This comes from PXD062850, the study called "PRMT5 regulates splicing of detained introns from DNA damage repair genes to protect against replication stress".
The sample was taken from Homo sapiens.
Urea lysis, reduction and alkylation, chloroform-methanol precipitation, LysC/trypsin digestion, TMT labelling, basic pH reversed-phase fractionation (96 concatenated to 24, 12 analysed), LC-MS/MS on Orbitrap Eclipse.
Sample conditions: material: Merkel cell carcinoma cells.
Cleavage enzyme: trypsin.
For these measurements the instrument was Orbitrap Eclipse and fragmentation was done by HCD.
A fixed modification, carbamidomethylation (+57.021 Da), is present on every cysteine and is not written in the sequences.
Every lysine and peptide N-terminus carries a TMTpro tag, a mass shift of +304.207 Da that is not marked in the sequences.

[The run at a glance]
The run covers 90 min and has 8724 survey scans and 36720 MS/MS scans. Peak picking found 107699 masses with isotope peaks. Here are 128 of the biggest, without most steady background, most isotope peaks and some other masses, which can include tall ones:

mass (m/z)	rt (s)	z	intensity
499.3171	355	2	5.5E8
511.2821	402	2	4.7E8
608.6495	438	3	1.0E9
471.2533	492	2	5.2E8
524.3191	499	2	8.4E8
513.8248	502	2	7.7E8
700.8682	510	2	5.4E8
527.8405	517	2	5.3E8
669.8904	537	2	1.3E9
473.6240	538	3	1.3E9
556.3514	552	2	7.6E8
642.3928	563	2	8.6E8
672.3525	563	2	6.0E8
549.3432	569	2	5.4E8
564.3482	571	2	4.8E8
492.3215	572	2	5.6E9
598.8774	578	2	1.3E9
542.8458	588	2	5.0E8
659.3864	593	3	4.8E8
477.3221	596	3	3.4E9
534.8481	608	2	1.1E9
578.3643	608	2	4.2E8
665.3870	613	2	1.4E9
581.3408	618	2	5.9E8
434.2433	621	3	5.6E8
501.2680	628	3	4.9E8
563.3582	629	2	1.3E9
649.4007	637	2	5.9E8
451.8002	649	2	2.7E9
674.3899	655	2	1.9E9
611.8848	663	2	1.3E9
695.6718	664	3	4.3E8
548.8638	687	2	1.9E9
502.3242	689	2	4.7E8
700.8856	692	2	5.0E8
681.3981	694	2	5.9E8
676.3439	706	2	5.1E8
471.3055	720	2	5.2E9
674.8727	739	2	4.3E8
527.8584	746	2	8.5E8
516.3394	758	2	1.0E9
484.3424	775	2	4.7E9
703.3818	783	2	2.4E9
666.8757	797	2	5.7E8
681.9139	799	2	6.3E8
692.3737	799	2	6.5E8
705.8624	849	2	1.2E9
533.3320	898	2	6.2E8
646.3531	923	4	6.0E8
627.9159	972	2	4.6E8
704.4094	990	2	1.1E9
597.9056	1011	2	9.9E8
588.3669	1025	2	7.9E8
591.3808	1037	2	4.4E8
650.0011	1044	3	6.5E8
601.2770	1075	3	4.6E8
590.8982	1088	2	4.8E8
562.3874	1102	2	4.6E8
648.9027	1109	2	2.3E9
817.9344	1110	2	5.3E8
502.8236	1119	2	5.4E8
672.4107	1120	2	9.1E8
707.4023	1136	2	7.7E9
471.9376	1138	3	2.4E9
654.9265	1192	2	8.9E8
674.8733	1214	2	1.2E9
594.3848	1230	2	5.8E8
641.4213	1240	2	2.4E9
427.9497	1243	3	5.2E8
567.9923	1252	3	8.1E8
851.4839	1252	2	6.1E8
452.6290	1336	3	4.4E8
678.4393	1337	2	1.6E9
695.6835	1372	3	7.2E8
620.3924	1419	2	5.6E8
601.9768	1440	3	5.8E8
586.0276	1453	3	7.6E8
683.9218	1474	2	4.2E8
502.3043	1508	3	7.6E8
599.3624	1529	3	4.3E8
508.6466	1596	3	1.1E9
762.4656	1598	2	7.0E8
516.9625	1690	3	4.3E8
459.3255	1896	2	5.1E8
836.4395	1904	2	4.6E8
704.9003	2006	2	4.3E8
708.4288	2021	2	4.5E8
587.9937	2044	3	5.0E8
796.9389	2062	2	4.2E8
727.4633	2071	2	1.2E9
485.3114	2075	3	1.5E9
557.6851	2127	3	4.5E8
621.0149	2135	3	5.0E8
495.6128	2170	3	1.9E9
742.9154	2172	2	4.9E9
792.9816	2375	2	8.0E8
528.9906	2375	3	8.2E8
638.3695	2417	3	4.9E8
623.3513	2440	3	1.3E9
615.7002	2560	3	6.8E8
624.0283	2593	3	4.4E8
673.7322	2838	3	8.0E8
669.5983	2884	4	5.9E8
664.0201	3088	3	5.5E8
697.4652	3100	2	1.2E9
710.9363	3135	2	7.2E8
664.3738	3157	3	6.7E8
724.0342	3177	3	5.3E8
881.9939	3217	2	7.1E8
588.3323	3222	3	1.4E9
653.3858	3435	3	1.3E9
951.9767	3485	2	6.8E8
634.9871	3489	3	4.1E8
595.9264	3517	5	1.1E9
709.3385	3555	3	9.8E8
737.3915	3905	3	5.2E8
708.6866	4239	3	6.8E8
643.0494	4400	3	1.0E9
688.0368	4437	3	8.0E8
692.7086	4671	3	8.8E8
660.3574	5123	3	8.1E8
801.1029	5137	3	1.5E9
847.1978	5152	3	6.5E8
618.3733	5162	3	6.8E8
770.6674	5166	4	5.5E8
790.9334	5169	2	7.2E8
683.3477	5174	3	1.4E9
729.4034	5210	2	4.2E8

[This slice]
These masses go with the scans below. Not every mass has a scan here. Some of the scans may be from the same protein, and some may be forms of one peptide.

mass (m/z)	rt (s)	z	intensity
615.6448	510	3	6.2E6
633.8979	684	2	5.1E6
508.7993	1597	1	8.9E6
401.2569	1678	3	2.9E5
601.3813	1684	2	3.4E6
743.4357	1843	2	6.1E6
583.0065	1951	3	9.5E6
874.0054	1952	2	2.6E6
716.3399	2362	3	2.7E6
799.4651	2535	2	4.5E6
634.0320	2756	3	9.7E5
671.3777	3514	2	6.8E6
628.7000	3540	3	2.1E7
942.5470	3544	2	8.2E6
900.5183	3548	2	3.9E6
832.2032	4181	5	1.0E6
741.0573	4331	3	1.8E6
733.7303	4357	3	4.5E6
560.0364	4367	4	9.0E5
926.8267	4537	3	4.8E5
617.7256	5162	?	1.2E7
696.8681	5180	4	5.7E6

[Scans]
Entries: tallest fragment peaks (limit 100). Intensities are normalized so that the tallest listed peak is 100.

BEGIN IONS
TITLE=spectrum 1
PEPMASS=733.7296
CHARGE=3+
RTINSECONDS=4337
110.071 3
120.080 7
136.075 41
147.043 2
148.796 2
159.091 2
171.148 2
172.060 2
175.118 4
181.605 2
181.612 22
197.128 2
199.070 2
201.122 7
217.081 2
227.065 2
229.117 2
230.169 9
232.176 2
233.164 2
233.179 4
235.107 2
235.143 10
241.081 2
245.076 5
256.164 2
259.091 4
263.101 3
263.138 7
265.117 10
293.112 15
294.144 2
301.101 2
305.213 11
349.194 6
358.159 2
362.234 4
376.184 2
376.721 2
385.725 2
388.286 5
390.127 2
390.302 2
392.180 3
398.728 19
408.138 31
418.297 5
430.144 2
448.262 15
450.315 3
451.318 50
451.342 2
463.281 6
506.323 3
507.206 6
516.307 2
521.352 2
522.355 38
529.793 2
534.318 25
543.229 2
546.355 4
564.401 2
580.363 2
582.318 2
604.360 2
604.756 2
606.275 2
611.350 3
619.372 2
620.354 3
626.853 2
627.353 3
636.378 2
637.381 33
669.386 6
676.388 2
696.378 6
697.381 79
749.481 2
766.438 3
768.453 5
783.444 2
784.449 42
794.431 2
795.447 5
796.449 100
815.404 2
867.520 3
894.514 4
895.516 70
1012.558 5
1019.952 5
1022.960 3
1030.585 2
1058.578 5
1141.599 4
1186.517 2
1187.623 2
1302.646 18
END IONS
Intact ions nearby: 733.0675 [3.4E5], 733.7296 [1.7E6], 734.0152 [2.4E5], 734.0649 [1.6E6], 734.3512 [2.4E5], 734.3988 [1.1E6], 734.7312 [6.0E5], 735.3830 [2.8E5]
Sequence: GTAYVVYEDIFDAK
Probability correct: 99%
Assignments: 451.318 (y1 +K), 522.355 (y2 +A), 637.381 (y3 +D), 784.449 (y4 +F), 1012.558 (y6 +DI), 1141.599 (y7 +E), 362.234 (b1 +G), 463.281 (b2 +T), 534.318 (b3 +A), 697.381 (b4 +Y), 796.449 (b5 +V), 895.516 (b6 +V), 1058.578 (b7 +Y), 1187.623 (b8 +E), 1302.646 (b9 +D), 619.372 (y3-H2O), 620.354 (y3-NH3), 766.438 (y4-H2O), 516.307 (b3-H2O), 506.323 (a3), 669.386 (a4), 768.453 (a5), 867.520 (a6), 1030.585 (a7), 201.122 (internal-DI-CO), 217.081 (internal-ED-CO), 227.065 (internal-ED-H2O), 229.117 (internal-DI), 235.107 (internal-AY), 235.143 (internal-YV-CO), 245.076 (internal-ED), 263.101 (internal-FD), 263.138 (internal-YV), 265.117 (internal-YE-CO), 293.112 (internal-YE), 358.159 (internal-EDI), 376.184 (internal-DIF), 390.127 (internal-YED-H2O), 392.180 (internal-VYE), 408.138 (internal-YED), 507.206 (internal-VYED), 120.080 (imm. F), 136.075 (imm. Y), 305.213 (tag ion)

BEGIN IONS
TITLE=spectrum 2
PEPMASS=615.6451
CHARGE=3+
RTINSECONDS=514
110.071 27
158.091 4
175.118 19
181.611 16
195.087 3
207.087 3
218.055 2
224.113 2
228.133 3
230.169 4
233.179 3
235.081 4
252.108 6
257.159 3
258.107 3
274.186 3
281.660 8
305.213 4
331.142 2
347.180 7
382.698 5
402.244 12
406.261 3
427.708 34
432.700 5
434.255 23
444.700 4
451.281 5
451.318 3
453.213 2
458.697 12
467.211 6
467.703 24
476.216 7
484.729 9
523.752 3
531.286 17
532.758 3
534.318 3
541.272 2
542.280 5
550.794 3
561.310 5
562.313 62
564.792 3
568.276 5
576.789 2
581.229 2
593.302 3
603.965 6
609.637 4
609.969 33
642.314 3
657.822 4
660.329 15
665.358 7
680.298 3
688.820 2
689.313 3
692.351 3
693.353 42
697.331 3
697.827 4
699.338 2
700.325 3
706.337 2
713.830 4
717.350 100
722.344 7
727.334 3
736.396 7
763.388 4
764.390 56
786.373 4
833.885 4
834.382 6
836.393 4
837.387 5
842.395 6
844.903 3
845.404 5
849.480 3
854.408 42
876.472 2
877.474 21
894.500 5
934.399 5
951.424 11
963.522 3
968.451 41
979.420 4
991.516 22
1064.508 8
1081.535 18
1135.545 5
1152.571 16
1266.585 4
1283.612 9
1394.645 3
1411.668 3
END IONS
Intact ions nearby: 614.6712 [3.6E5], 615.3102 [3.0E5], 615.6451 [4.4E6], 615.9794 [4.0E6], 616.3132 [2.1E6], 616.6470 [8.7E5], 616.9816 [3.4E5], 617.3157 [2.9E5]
Sequence: EQMALNHGEEQVR
Probability correct: 99%
Assignments: 175.118 (y1 +R), 274.186 (y2 +V), 402.244 (y3 +Q), 531.286 (y4 +E), 660.329 (y5 +E), 717.350 (y6 +G), 854.408 (y7 +H), 427.708 (y7++), 968.451 (y8 +N), 484.729 (y8++), 1081.535 (y9 +L), 541.272 (y9++), 1152.571 (y10 +A), 576.789 (y10++), 1283.612 (y11 +M), 642.314 (y11++), 1411.668 (y12 +Q), 706.337 (y12++), 434.255 (b1 +E), 562.313 (b2 +Q), 693.353 (b3 +M), 764.390 (b4 +A), 877.474 (b5 +L), 991.516 (b6 +N), 564.792 (b7++ +H), 593.302 (b8++ +G), 657.822 (b9++ +E), 722.344 (b10++ +E), 786.373 (b11++ +Q), 158.091 (y1-NH3), 257.159 (y2-NH3), 699.338 (y6-H2O), 700.325 (y6-NH3), 836.393 (y7-H2O), 837.387 (y7-NH3), 951.424 (y8-NH3), 476.216 (y8-NH3++), 1064.508 (y9-NH3), 532.758 (y9-NH3++), 1135.545 (y10-NH3), 568.276 (y10-NH3++), 1266.585 (y11-NH3), 1394.645 (y12-NH3), 697.331 (y12-H2O++), 697.827 (y12-NH3++), 713.830 (b10-NH3++), 406.261 (a1), 534.318 (a2), 665.358 (a3), 736.396 (a4), 849.480 (a5), 963.522 (a6), 609.637 (prec-H2O+++), 609.969 (prec-NH3+++), 195.087 (internal-HG), 224.113 (internal-NH-CO), 228.133 (internal-LN), 252.108 (internal-NH), 258.107 (internal-EQ), 331.142 (internal-QMA), 110.071 (imm. H), 305.213 (tag ion)

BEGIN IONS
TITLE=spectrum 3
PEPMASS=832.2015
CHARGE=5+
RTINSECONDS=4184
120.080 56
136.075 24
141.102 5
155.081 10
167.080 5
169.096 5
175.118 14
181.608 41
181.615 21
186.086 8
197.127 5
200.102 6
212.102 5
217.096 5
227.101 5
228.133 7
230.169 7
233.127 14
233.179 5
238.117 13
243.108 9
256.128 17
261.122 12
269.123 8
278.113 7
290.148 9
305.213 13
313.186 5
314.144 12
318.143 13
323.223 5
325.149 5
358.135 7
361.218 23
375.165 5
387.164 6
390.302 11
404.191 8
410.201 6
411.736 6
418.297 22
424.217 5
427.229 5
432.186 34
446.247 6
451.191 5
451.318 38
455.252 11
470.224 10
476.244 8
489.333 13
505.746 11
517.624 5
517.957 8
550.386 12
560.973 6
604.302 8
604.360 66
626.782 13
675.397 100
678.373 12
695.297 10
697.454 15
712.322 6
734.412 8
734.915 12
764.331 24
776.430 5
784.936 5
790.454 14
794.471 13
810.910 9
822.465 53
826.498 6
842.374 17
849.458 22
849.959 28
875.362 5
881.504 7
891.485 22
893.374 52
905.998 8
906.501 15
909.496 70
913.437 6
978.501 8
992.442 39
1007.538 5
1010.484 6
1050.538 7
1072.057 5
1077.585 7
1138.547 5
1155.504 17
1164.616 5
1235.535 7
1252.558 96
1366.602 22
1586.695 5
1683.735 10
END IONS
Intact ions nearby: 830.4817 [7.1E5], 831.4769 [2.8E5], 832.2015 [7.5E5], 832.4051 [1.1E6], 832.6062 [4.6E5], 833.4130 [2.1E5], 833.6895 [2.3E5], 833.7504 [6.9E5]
Sequence: IADAFSPASVDNQLN(deam)AQLAAGNPGYNPYVECQDSVR
Probability correct: 40%
Other possibilities: IADAFSPASVDNQLNAQLAAGN(deam)PGYNPYVECQDSVR, 25%; IADAFSPASVDNQLNAQLAAGNPGYNPYVECQDSVR at M+1, 10%; IADAFSPASVDNQLNAQ(deam)LAAGNPGYNPYVECQDSVR, 10%; something unlisted, 15%
Assignments (first sequence): 175.118 (y1 +R), 361.218 (y3 +SV), 476.244 (y4 +D), 604.302 (y5 +Q), 764.331 (y6 +C), 893.374 (y7 +E), 992.442 (y8 +V), 1155.504 (y9 +Y), 1252.558 (y10 +P), 626.782 (y10++), 1366.602 (y11 +N), 1586.695 (y13 +GY), 1683.735 (y14 +P), 842.374 (y14++), 418.297 (b1 +I), 489.333 (b2 +A), 604.360 (b3 +D), 675.397 (b4 +A), 822.465 (b5 +F), 909.496 (b6 +S), 1077.585 (b8 +PA), 1164.616 (b9 +S), 875.362 (y7-H2O), 1235.535 (y10-NH3), 891.485 (b6-H2O), 390.302 (a1), 794.471 (a5), 881.504 (a6), 141.102 (internal-PA-CO), 155.081 (internal-PG), 169.096 (internal-PA), 200.102 (internal-AQ), 212.102 (internal-NP), 233.127 (internal-PY-CO), 238.117 (internal-SPA-H2O), 243.108 (internal-NQ), 256.128 (internal-SPA), 261.122 (internal-PY), 269.123 (internal-GNP), 278.113 (internal-YN), 313.186 (internal-AQL), 314.144 (internal-AAGN), 318.143 (internal-PGY), 358.135 (internal-DNQ), 375.165 (internal-YNP), 432.186 (internal-NPGY), 470.224 (internal-PASVD), 120.080 (imm. F), 136.075 (imm. Y), 305.213 (tag ion)

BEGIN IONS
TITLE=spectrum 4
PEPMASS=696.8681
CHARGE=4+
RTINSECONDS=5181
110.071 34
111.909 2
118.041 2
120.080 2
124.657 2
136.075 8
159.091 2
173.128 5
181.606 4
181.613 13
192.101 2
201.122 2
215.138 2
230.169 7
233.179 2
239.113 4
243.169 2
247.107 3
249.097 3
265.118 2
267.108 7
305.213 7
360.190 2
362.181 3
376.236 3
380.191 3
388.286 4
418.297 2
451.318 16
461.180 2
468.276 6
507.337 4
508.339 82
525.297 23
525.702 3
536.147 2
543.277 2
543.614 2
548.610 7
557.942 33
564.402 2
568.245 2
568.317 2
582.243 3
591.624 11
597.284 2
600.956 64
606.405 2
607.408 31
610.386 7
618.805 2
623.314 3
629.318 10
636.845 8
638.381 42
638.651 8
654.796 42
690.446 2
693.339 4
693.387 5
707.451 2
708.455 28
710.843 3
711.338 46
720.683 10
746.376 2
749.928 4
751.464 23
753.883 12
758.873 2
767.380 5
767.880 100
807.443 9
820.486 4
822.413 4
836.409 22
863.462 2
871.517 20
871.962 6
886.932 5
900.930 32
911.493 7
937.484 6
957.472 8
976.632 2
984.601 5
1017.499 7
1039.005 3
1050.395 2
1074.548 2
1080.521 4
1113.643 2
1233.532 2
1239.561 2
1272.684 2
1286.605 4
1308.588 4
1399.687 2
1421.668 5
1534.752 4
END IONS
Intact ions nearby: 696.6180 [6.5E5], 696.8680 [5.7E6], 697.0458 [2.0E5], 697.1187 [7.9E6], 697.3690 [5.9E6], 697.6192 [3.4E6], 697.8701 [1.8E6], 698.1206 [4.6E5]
Sequence: no reliable match

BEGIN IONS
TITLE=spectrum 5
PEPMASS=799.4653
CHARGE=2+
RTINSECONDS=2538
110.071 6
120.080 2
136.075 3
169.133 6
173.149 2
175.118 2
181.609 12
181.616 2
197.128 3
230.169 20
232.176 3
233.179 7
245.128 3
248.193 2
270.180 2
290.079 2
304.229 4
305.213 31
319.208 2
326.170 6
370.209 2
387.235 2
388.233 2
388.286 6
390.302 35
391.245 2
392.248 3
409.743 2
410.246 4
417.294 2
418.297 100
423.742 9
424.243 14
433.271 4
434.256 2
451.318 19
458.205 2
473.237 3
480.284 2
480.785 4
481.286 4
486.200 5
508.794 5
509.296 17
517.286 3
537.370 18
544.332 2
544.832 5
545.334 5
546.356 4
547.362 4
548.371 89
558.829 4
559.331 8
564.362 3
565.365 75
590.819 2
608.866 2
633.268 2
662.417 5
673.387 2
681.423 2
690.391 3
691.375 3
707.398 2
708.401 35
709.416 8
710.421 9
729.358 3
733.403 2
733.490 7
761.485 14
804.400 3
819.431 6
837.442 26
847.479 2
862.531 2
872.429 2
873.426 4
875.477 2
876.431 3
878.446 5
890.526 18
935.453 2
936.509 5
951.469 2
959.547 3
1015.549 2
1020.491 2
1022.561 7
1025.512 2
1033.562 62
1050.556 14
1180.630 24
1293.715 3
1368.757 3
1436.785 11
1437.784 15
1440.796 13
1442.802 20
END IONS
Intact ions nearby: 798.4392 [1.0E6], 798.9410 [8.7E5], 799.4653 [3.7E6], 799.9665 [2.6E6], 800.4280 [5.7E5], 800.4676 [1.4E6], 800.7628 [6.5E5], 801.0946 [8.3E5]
Sequence: LFPVECPK
Probability correct: 99%
Assignments: 451.318 (y1 +K), 548.371 (y2 +P), 708.401 (y3 +C), 837.442 (y4 +E), 936.509 (y5 +V), 1033.562 (y6 +P), 517.286 (y6++), 1180.630 (y7 +F), 590.819 (y7++), 418.297 (b1 +L), 565.365 (b2 +F), 662.417 (b3 +P), 761.485 (b4 +V), 890.526 (b5 +E), 1050.556 (b6 +C), 690.391 (y3-H2O), 691.375 (y3-NH3), 819.431 (y4-H2O), 1015.549 (y6-H2O), 390.302 (a1), 537.370 (a2), 733.490 (a4), 862.531 (a5), 1022.561 (a6), 169.133 (internal-PV-CO), 197.128 (internal-PV), 245.128 (internal-FP), 290.079 (internal-EC), 326.170 (internal-PVE), 473.237 (internal-FPVE), 486.200 (internal-PVEC), 120.080 (imm. F), 305.213 (tag ion)

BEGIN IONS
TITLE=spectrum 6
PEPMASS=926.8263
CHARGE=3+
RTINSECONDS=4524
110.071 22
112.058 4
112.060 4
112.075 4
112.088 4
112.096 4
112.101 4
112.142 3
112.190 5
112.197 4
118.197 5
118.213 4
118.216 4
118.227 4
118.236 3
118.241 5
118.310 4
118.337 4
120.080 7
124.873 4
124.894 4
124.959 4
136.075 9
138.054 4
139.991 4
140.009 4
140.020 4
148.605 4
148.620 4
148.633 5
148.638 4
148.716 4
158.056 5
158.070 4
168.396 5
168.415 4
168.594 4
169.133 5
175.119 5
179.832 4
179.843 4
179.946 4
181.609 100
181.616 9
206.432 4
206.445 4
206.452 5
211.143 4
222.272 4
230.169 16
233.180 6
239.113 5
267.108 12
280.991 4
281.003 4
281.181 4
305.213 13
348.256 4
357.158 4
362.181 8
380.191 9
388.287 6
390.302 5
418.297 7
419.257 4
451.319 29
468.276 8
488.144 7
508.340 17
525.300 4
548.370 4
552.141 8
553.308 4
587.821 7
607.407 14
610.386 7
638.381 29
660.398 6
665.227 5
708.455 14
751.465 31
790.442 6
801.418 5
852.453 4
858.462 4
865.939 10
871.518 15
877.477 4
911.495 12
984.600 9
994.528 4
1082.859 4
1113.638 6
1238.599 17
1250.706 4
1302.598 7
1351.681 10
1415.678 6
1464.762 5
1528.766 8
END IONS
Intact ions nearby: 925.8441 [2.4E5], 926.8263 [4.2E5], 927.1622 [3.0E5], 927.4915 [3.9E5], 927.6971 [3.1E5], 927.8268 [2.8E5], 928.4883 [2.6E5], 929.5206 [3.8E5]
Sequence: YGIICM(ox)EDLIHEIYTVGK
Probability correct: 99%
Assignments: 451.319 (y1 +K), 508.340 (y2 +G), 607.407 (y3 +V), 708.455 (y4 +T), 871.518 (y5 +Y), 984.600 (y6 +I), 1113.638 (y7 +E), 1250.706 (y8 +H), 468.276 (b1 +Y), 525.300 (b2 +G), 638.381 (b3 +I), 751.465 (b4 +I), 911.495 (b5 +C), 1302.598 (b8 +M(ox)ED), 1415.678 (b9 +L), 1528.766 (b10 +I), 852.453 (y12-NH3++), 994.528 (b6-CH4SO), 1238.599 (b8-CH4SO), 1351.681 (b9-CH4SO), 1464.762 (b10-CH4SO), 610.386 (a3), 362.181 (internal-IHE-H2O), 380.191 (internal-IHE), 552.141 (internal-CM(ox)ED), 110.071 (imm. H), 136.075 (imm. Y), 305.213 (tag ion)

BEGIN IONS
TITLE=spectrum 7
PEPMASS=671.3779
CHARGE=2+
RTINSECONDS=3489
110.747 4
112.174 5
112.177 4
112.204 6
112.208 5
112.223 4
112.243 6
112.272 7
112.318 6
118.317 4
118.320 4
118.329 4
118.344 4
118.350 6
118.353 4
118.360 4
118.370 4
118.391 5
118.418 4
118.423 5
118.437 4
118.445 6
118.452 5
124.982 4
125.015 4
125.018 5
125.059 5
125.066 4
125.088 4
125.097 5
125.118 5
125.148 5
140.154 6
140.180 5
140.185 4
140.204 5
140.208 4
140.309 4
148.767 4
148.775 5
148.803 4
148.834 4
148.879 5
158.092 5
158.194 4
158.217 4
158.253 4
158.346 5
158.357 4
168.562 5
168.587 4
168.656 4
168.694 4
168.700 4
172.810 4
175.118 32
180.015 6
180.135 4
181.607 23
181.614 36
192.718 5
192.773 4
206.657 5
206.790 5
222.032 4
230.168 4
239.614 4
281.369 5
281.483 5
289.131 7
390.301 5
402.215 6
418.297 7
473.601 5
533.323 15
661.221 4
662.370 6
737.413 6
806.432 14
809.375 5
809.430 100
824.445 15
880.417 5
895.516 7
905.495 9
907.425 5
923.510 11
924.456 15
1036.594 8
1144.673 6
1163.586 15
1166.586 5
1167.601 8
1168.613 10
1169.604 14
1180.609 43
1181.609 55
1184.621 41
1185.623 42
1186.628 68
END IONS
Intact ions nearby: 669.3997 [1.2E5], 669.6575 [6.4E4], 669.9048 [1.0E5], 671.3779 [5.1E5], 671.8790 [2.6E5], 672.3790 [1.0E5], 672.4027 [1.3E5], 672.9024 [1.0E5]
Sequence: LDGFSVLMR
Probability correct: 99%
Assignments: 175.118 (y1 +R), 809.430 (y7), 924.456 (y8 +D), 418.297 (b1 +L), 533.323 (b2 +D), 737.413 (b4 +GF), 824.445 (b5 +S), 923.510 (b6 +V), 1036.594 (b7 +L), 158.092 (y1-NH3), 289.131 (y2-NH3), 402.215 (y3-NH3), 907.425 (y8-NH3), 806.432 (b5-H2O), 905.495 (b6-H2O), 390.301 (a1), 895.516 (a6), 662.370 (prec-H2O++)

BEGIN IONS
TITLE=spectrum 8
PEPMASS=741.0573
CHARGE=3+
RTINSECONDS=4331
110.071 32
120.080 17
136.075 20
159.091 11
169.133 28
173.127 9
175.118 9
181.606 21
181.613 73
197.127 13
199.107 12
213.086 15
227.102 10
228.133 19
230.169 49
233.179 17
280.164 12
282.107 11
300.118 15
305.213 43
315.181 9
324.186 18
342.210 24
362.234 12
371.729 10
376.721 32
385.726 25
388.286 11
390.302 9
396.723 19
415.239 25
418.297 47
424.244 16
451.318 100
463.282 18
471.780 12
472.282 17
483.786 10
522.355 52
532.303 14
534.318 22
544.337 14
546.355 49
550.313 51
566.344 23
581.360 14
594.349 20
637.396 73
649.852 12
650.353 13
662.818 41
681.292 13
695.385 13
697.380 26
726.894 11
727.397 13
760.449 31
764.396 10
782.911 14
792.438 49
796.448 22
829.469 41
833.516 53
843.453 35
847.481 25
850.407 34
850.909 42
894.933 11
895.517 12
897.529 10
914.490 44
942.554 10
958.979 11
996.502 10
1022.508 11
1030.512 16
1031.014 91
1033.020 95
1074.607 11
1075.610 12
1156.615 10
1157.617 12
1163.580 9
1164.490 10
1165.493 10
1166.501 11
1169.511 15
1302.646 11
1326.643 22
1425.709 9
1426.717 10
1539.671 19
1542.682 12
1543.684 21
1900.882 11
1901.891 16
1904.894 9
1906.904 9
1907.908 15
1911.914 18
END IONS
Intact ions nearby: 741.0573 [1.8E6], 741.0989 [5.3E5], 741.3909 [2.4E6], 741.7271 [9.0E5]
Relative to scan 1, this peptide measures about 21.98 Da heavier. The peaks in common include that scan's b1, b2, b3, b4, b5, b6, y1 and y2. Moved by the same mass: scan 1's y7 to 1163.580.
Sequence: GTAYVVYEDIFDAK + a sodium ion in place of a proton (+21.982 Da) (site open)
Probability correct: 90%
Assignments: 451.318 (y1 +K), 522.355 (y2 +A), 897.529 (y5 +IFD), 1163.580 (y7 +E(na)D), 1326.643 (y8 +Y), 1425.709 (y9 +V), 362.234 (b1 +G), 463.282 (b2 +T), 534.318 (b3 +A), 697.380 (b4 +Y), 796.448 (b5 +V), 895.517 (b6 +V), 120.080 (imm. F), 136.075 (imm. Y), 305.213 (tag ion), 1426.717 (y9 iso1)

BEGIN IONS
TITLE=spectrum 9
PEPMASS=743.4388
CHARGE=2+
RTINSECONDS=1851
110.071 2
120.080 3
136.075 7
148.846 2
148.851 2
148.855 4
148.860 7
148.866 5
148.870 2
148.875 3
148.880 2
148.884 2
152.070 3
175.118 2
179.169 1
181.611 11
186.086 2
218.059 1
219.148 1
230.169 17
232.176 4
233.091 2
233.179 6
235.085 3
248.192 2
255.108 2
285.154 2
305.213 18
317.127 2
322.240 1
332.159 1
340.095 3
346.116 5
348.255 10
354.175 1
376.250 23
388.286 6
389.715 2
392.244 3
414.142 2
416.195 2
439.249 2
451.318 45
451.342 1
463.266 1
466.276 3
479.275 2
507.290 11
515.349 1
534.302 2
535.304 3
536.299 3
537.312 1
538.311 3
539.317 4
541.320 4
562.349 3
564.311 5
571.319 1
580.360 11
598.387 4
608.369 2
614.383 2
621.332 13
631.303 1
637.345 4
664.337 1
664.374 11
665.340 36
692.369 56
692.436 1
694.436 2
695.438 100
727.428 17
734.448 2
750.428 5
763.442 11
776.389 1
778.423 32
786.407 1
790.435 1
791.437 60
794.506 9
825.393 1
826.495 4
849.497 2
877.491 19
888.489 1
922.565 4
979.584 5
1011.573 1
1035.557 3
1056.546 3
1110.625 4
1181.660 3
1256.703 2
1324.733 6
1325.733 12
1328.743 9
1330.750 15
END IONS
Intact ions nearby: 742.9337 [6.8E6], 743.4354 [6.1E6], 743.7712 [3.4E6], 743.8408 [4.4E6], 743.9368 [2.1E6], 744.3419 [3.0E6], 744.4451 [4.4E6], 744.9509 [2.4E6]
Sequence: AMGGAVPFK
Probability correct: 99%
Assignments: 451.318 (y1 +K), 598.387 (y2 +F), 695.438 (y3 +P), 794.506 (y4 +V), 922.565 (y6 +GA), 979.584 (y7 +G), 1110.625 (y8 +M), 376.250 (b1 +A), 507.290 (b2 +M), 564.311 (b3 +G), 621.332 (b4 +G), 692.369 (b5 +A), 791.437 (b6 +V), 888.489 (b7 +P), 1035.557 (b8 +F), 348.255 (a1), 664.374 (a5), 763.442 (a6), 186.086 (internal-GGA), 285.154 (internal-GGAV), 317.127 (internal-MGGA), 120.080 (imm. F), 305.213 (tag ion)

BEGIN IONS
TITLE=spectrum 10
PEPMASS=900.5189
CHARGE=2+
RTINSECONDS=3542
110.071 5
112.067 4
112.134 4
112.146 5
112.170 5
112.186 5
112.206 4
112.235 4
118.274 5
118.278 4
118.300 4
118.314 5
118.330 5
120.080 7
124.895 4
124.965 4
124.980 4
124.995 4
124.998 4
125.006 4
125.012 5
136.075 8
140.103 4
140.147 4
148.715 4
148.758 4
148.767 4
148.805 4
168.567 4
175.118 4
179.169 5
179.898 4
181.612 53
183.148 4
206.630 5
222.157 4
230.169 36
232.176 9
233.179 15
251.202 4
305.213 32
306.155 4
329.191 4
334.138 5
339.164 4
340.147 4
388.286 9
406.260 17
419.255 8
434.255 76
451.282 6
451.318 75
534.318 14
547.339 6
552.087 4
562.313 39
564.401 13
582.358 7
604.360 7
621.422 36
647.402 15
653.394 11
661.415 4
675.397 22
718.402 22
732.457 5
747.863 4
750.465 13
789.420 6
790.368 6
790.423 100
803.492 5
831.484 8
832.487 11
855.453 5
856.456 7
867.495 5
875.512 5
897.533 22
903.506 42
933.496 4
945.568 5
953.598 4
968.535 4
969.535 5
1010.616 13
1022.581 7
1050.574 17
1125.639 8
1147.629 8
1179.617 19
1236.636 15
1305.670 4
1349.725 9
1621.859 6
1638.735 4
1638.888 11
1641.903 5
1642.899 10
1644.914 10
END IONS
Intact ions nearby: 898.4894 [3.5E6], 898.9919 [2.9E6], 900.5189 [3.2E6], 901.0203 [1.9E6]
Sequence: EQIDIFEGIK
Probability correct: 99%
Assignments: 451.318 (y1 +K), 564.401 (y2 +I), 621.422 (y3 +G), 750.465 (y4 +E), 897.533 (y5 +F), 1010.616 (y6 +I), 1125.639 (y7 +D), 434.255 (b1 +E), 562.313 (b2 +Q), 675.397 (b3 +I), 790.423 (b4 +D), 903.506 (b5 +I), 1050.574 (b6 +F), 1179.617 (b7 +E), 1236.636 (b8 +G), 1349.725 (b9 +I), 732.457 (y4-H2O), 406.260 (a1), 534.318 (a2), 647.402 (a3), 875.512 (a5), 1022.581 (a6), 334.138 (internal-FEG), 120.080 (imm. F), 305.213 (tag ion)

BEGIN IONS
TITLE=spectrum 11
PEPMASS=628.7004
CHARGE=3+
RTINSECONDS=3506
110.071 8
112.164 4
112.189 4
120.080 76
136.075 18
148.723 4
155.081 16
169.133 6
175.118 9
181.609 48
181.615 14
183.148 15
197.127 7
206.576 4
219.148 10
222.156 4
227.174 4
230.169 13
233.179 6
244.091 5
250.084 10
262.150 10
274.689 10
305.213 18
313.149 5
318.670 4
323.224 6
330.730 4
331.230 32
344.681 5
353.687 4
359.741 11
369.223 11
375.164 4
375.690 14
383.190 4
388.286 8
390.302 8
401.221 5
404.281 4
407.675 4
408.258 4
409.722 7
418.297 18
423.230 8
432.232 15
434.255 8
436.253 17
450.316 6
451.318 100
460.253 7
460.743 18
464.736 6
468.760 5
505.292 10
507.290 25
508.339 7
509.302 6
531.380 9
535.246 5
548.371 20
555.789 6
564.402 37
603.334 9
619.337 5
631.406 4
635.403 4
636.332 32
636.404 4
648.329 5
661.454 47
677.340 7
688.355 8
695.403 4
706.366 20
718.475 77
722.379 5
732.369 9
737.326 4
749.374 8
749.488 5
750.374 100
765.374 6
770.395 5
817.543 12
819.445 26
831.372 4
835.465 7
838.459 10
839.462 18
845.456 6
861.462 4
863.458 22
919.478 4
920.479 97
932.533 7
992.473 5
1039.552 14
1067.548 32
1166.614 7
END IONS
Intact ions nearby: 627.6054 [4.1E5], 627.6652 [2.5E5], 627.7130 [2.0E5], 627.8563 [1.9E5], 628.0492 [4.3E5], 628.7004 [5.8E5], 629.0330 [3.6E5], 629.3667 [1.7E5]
Sequence: MAENLGFVGPLK
Probability correct: 99%
Assignments: 451.318 (y1 +K), 564.402 (y2 +L), 661.454 (y3 +P), 331.230 (y3++), 718.475 (y4 +G), 359.741 (y4++), 817.543 (y5 +V), 436.253 (b1 +M), 507.290 (b2 +A), 636.332 (b3 +E), 750.374 (b4 +N), 863.458 (b5 +L), 920.479 (b6 +G), 1067.548 (b7 +F), 1166.614 (b8 +V), 732.369 (b4-H2O), 408.258 (a1), 722.379 (a4), 835.465 (a5), 1039.552 (a7), 155.081 (internal-GP), 244.091 (internal-EN), 120.080 (imm. F), 305.213 (tag ion)

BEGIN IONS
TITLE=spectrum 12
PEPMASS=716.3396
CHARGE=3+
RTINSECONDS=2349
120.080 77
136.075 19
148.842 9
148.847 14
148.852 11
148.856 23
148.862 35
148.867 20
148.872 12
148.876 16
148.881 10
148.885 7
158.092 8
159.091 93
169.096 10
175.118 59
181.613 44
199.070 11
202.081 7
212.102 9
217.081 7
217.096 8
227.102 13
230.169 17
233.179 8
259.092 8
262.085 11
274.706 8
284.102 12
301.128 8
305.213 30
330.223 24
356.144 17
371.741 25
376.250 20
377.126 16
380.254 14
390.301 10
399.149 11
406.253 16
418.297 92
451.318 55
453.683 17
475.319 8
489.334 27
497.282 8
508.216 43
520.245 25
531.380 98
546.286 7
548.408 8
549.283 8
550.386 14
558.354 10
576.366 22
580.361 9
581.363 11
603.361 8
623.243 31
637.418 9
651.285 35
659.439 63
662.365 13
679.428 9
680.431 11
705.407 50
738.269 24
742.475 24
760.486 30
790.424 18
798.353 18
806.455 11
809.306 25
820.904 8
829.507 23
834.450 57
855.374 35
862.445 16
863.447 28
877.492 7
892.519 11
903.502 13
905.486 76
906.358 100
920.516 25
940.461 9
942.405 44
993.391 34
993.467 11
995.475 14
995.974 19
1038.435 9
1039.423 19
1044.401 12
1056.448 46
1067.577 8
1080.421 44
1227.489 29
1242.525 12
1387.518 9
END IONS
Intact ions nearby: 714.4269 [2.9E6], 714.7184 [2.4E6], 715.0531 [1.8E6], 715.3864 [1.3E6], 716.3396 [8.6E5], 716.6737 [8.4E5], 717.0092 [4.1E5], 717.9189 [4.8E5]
Sequence: LLQTCFSSPADDSMDR
Probability correct: 99%
Assignments: 175.118 (y1 +R), 508.216 (y4 +SMD), 623.243 (y5 +D), 738.269 (y6 +D), 809.306 (y7 +A), 906.358 (y8 +P), 453.683 (y8++), 993.391 (y9 +S), 1080.421 (y10 +S), 1227.489 (y11 +F), 1387.518 (y12 +C), 418.297 (b1 +L), 531.380 (b2 +L), 659.439 (b3 +Q), 760.486 (b4 +T), 920.516 (b5 +C), 1067.577 (b6 +F), 158.092 (y1-NH3), 742.475 (b4-H2O), 390.301 (a1), 892.519 (a5), 399.149 (internal-PADD), 120.080 (imm. F), 305.213 (tag ion)

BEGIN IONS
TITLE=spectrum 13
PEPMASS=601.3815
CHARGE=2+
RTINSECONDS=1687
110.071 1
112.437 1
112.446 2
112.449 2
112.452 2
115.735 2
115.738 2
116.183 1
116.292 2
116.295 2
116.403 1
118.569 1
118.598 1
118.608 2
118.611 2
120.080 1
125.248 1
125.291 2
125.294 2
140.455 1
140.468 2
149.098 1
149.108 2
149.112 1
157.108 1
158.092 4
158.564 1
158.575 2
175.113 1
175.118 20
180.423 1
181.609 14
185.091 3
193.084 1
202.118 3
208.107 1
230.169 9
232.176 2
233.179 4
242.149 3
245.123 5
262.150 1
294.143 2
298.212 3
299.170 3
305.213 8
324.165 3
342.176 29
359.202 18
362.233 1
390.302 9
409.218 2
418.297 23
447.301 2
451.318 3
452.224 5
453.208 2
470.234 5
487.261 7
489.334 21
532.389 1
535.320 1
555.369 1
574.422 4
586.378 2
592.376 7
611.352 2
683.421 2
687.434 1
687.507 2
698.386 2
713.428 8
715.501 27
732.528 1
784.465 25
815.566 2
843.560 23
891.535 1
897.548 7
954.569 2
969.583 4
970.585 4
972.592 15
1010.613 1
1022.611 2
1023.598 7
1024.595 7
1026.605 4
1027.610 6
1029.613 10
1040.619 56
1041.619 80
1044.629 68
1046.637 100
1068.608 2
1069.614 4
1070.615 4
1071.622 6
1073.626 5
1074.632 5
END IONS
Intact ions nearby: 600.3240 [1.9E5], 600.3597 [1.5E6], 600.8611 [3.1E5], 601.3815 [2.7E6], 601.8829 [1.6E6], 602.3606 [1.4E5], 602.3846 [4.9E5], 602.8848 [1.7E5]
Sequence: LALIQPSR
Probability correct: 99%
Assignments: 175.118 (y1 +R), 262.150 (y2 +S), 359.202 (y3 +P), 487.261 (y4 +Q), 713.428 (y6 +LI), 784.465 (y7 +A), 418.297 (b1 +L), 489.334 (b2 +A), 715.501 (b4 +LI), 843.560 (b5 +Q), 157.108 (y1-H2O), 158.092 (y1-NH3), 245.123 (y2-NH3), 342.176 (y3-NH3), 470.234 (y4-NH3), 1010.613 (b7-NH3), 390.302 (a1), 574.422 (a3), 687.507 (a4), 815.566 (a5), 592.376 (prec-H2O++), 298.212 (internal-ALI), 305.213 (tag ion)

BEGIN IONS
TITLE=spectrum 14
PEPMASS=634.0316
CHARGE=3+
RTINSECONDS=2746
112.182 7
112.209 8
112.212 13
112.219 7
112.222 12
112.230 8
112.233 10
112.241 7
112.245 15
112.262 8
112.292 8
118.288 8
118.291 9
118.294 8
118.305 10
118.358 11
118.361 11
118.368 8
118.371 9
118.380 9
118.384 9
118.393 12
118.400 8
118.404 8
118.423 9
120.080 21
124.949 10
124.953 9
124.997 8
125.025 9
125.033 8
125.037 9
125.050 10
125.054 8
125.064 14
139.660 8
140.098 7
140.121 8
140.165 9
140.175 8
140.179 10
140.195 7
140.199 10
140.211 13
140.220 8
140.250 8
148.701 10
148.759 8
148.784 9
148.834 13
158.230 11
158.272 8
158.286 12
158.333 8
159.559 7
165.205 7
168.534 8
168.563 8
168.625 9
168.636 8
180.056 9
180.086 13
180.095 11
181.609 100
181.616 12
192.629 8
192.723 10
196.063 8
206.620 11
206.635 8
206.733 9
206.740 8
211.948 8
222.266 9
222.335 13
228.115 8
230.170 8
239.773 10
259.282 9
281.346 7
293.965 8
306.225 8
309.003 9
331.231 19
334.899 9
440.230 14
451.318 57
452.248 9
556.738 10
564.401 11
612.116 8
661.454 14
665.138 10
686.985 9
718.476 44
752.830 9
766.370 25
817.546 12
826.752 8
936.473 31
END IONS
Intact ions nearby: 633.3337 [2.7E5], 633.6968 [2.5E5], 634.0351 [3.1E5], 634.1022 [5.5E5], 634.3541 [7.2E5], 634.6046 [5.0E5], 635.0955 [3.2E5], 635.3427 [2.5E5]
Against scan 11, this peptide measures about 15.99 Da heavier. The peaks in common include that scan's y1, y2, y3, y3++, y4 and y5. Shifted by that mass: that scan's b1 to 452.248, b4 to 766.370, b6 to 936.473.
Sequence: M(ox)AENLGFVGPLK
Probability correct: 99%
Assignments: 451.318 (y1 +K), 564.401 (y2 +L), 661.454 (y3 +P), 331.231 (y3++), 718.476 (y4 +G), 817.546 (y5 +V), 452.248 (b1 +M(ox)), 766.370 (b4 +AEN), 936.473 (b6 +LG), 120.080 (imm. F)

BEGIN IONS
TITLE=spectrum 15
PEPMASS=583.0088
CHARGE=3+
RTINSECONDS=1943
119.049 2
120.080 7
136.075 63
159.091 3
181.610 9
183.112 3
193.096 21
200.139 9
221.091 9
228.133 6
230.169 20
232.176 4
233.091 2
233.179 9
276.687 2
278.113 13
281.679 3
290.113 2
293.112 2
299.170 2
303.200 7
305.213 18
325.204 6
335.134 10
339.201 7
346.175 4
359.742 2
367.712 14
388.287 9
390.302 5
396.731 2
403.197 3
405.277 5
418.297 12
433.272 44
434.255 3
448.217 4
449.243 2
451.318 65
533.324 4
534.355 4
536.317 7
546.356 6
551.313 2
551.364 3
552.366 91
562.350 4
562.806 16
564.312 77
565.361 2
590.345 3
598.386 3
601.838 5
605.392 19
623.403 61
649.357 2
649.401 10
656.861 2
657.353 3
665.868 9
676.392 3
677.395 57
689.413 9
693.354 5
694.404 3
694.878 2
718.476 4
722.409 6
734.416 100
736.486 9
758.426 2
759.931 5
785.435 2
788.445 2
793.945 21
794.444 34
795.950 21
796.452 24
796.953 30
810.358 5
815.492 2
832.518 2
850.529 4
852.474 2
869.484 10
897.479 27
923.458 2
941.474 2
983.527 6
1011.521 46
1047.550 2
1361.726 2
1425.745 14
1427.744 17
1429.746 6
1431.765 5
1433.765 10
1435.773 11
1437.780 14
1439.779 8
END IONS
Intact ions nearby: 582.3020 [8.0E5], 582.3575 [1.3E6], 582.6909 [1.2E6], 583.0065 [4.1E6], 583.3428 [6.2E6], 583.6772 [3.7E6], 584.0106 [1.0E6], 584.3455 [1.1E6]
Sequence: QMIGYNLATK
Probability correct: 90%
Assignments: 451.318 (y1 +K), 552.366 (y2 +T), 276.687 (y2++), 623.403 (y3 +A), 736.486 (y4 +L), 850.529 (y5 +N), 433.272 (b1 +Q), 564.312 (b2 +M), 677.395 (b3 +I), 734.416 (b4 +G), 897.479 (b5 +Y), 1011.521 (b6 +N), 534.355 (y2-H2O), 605.392 (y3-H2O), 303.200 (y3-H2O++), 718.476 (y4-H2O), 359.742 (y4-H2O++), 832.518 (y5-H2O), 649.357 (y9-NH3++), 405.277 (a1), 536.317 (a2), 649.401 (a3), 869.484 (a5), 983.527 (a6), 193.096 (internal-GY-CO), 200.139 (internal-NL-CO), 221.091 (internal-GY), 228.133 (internal-NL), 278.113 (internal-YN), 299.170 (internal-NLA), 335.134 (internal-GYN), 448.217 (internal-IGYN), 136.075 (imm. Y), 305.213 (tag ion)

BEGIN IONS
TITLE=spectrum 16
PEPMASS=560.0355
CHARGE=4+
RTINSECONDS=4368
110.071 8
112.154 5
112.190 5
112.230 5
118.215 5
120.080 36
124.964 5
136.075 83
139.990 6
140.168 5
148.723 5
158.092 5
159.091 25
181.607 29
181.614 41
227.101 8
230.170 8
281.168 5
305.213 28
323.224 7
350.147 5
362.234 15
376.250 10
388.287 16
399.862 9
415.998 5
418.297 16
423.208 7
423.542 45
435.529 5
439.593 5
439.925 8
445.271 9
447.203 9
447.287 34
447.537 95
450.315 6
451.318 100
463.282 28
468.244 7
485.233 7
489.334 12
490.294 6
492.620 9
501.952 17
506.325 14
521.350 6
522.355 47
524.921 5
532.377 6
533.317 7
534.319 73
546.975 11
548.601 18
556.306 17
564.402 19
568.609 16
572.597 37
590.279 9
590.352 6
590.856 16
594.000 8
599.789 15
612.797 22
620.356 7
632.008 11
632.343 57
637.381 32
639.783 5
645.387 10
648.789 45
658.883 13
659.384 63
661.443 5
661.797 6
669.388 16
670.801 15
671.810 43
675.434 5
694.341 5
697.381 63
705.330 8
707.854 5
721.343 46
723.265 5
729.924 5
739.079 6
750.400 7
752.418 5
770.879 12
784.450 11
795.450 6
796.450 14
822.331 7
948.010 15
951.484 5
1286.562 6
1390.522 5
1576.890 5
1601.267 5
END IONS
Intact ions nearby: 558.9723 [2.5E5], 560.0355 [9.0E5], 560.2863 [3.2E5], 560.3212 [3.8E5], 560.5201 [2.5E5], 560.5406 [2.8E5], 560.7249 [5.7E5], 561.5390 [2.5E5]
Relative to scan 1, this peptide measures about 37.95 Da heavier. Recurring here: scan 1's b2, b3, b4, b5, y1, y2, y3 and y4.
Sequence: GTAYVVYEDIFDAK plus a calcium ion in place of two protons (+37.947 Da), site not determined
Probability correct: 90%
Assignments: 451.318 (y1 +K), 522.355 (y2 +A), 637.381 (y3 +D), 784.450 (y4 +F), 590.279 (y7++ +E(ca)DI), 671.810 (y8++ +Y), 721.343 (y9++ +V), 770.879 (y10++ +V), 362.234 (b1 +G), 463.282 (b2 +T), 534.319 (b3 +A), 697.381 (b4 +Y), 796.450 (b5 +V), 620.356 (y3-NH3), 445.271 (b2-H2O), 506.325 (a3), 669.388 (a4), 120.080 (imm. F), 136.075 (imm. Y), 305.213 (tag ion)

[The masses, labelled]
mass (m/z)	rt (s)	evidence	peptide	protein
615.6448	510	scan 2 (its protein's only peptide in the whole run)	EQMALNHGEEQVR	BPGM (rests on one peptide)
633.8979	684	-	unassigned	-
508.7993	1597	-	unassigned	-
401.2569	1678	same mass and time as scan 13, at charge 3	LALIQPSR	PSPH
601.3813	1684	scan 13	LALIQPSR	PSPH
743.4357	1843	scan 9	AMGGAVPFK	PSPH
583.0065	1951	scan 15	QMIGYNLATK	SUCLG2
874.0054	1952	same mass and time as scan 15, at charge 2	QMIGYNLATK	SUCLG2
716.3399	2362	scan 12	LLQTCFSSPADDSMDR	HSPBP1
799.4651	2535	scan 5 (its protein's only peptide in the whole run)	LFPVECPK	PPWD1 (rests on one peptide)
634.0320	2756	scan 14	M(ox)AENLGFVGPLK	SUCLG2
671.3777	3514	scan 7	LDGFSVLMR	HSPBP1
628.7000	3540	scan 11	MAENLGFVGPLK	SUCLG2
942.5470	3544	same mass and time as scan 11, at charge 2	MAENLGFVGPLK	SUCLG2
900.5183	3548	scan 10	EQIDIFEGIK	SUCLG2
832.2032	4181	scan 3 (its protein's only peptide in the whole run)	IADAFSPASVDNQLN(deam)AQLAAGNPGYNPYVECQDSVR (uncertain)	LSR (rests on one peptide)
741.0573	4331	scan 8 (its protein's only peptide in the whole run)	GTAYVVYEDIFDAK, carrying a sodium ion in place of a proton (+21.982 Da) at an undetermined site	SF3B6 (rests on one peptide)
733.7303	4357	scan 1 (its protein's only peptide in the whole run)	GTAYVVYEDIFDAK	SF3B6 (rests on one peptide)
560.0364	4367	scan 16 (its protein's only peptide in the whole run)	GTAYVVYEDIFDAK and a calcium ion in place of two protons (+37.947 Da), position not fixed by the fragments	SF3B6 (rests on one peptide)
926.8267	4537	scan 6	YGIICM(ox)EDLIHEIYTVGK	RPL7
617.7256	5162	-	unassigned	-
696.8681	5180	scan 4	unassigned	-

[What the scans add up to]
- Scans 7 and 12: 2 peptides of Hsp70-binding protein 1 (HSPBP1, Q9NZL4). These scans cover residues 229-237 and 344-359 of its 359 residues.
- Scans 9 and 13: 2 peptides of Phosphoserine phosphatase (PSPH, P78330). These scans cover residues 51-59 and 66-73 of its 225 residues.
- Scans 10, 11, 14 and 15: 3 peptides of Succinate--CoA ligase [GDP-forming] subunit beta, mitochondrial (SUCLG2, Q96I99). These scans cover residues 119-128, 191-200 and 207-218 of its 432 residues.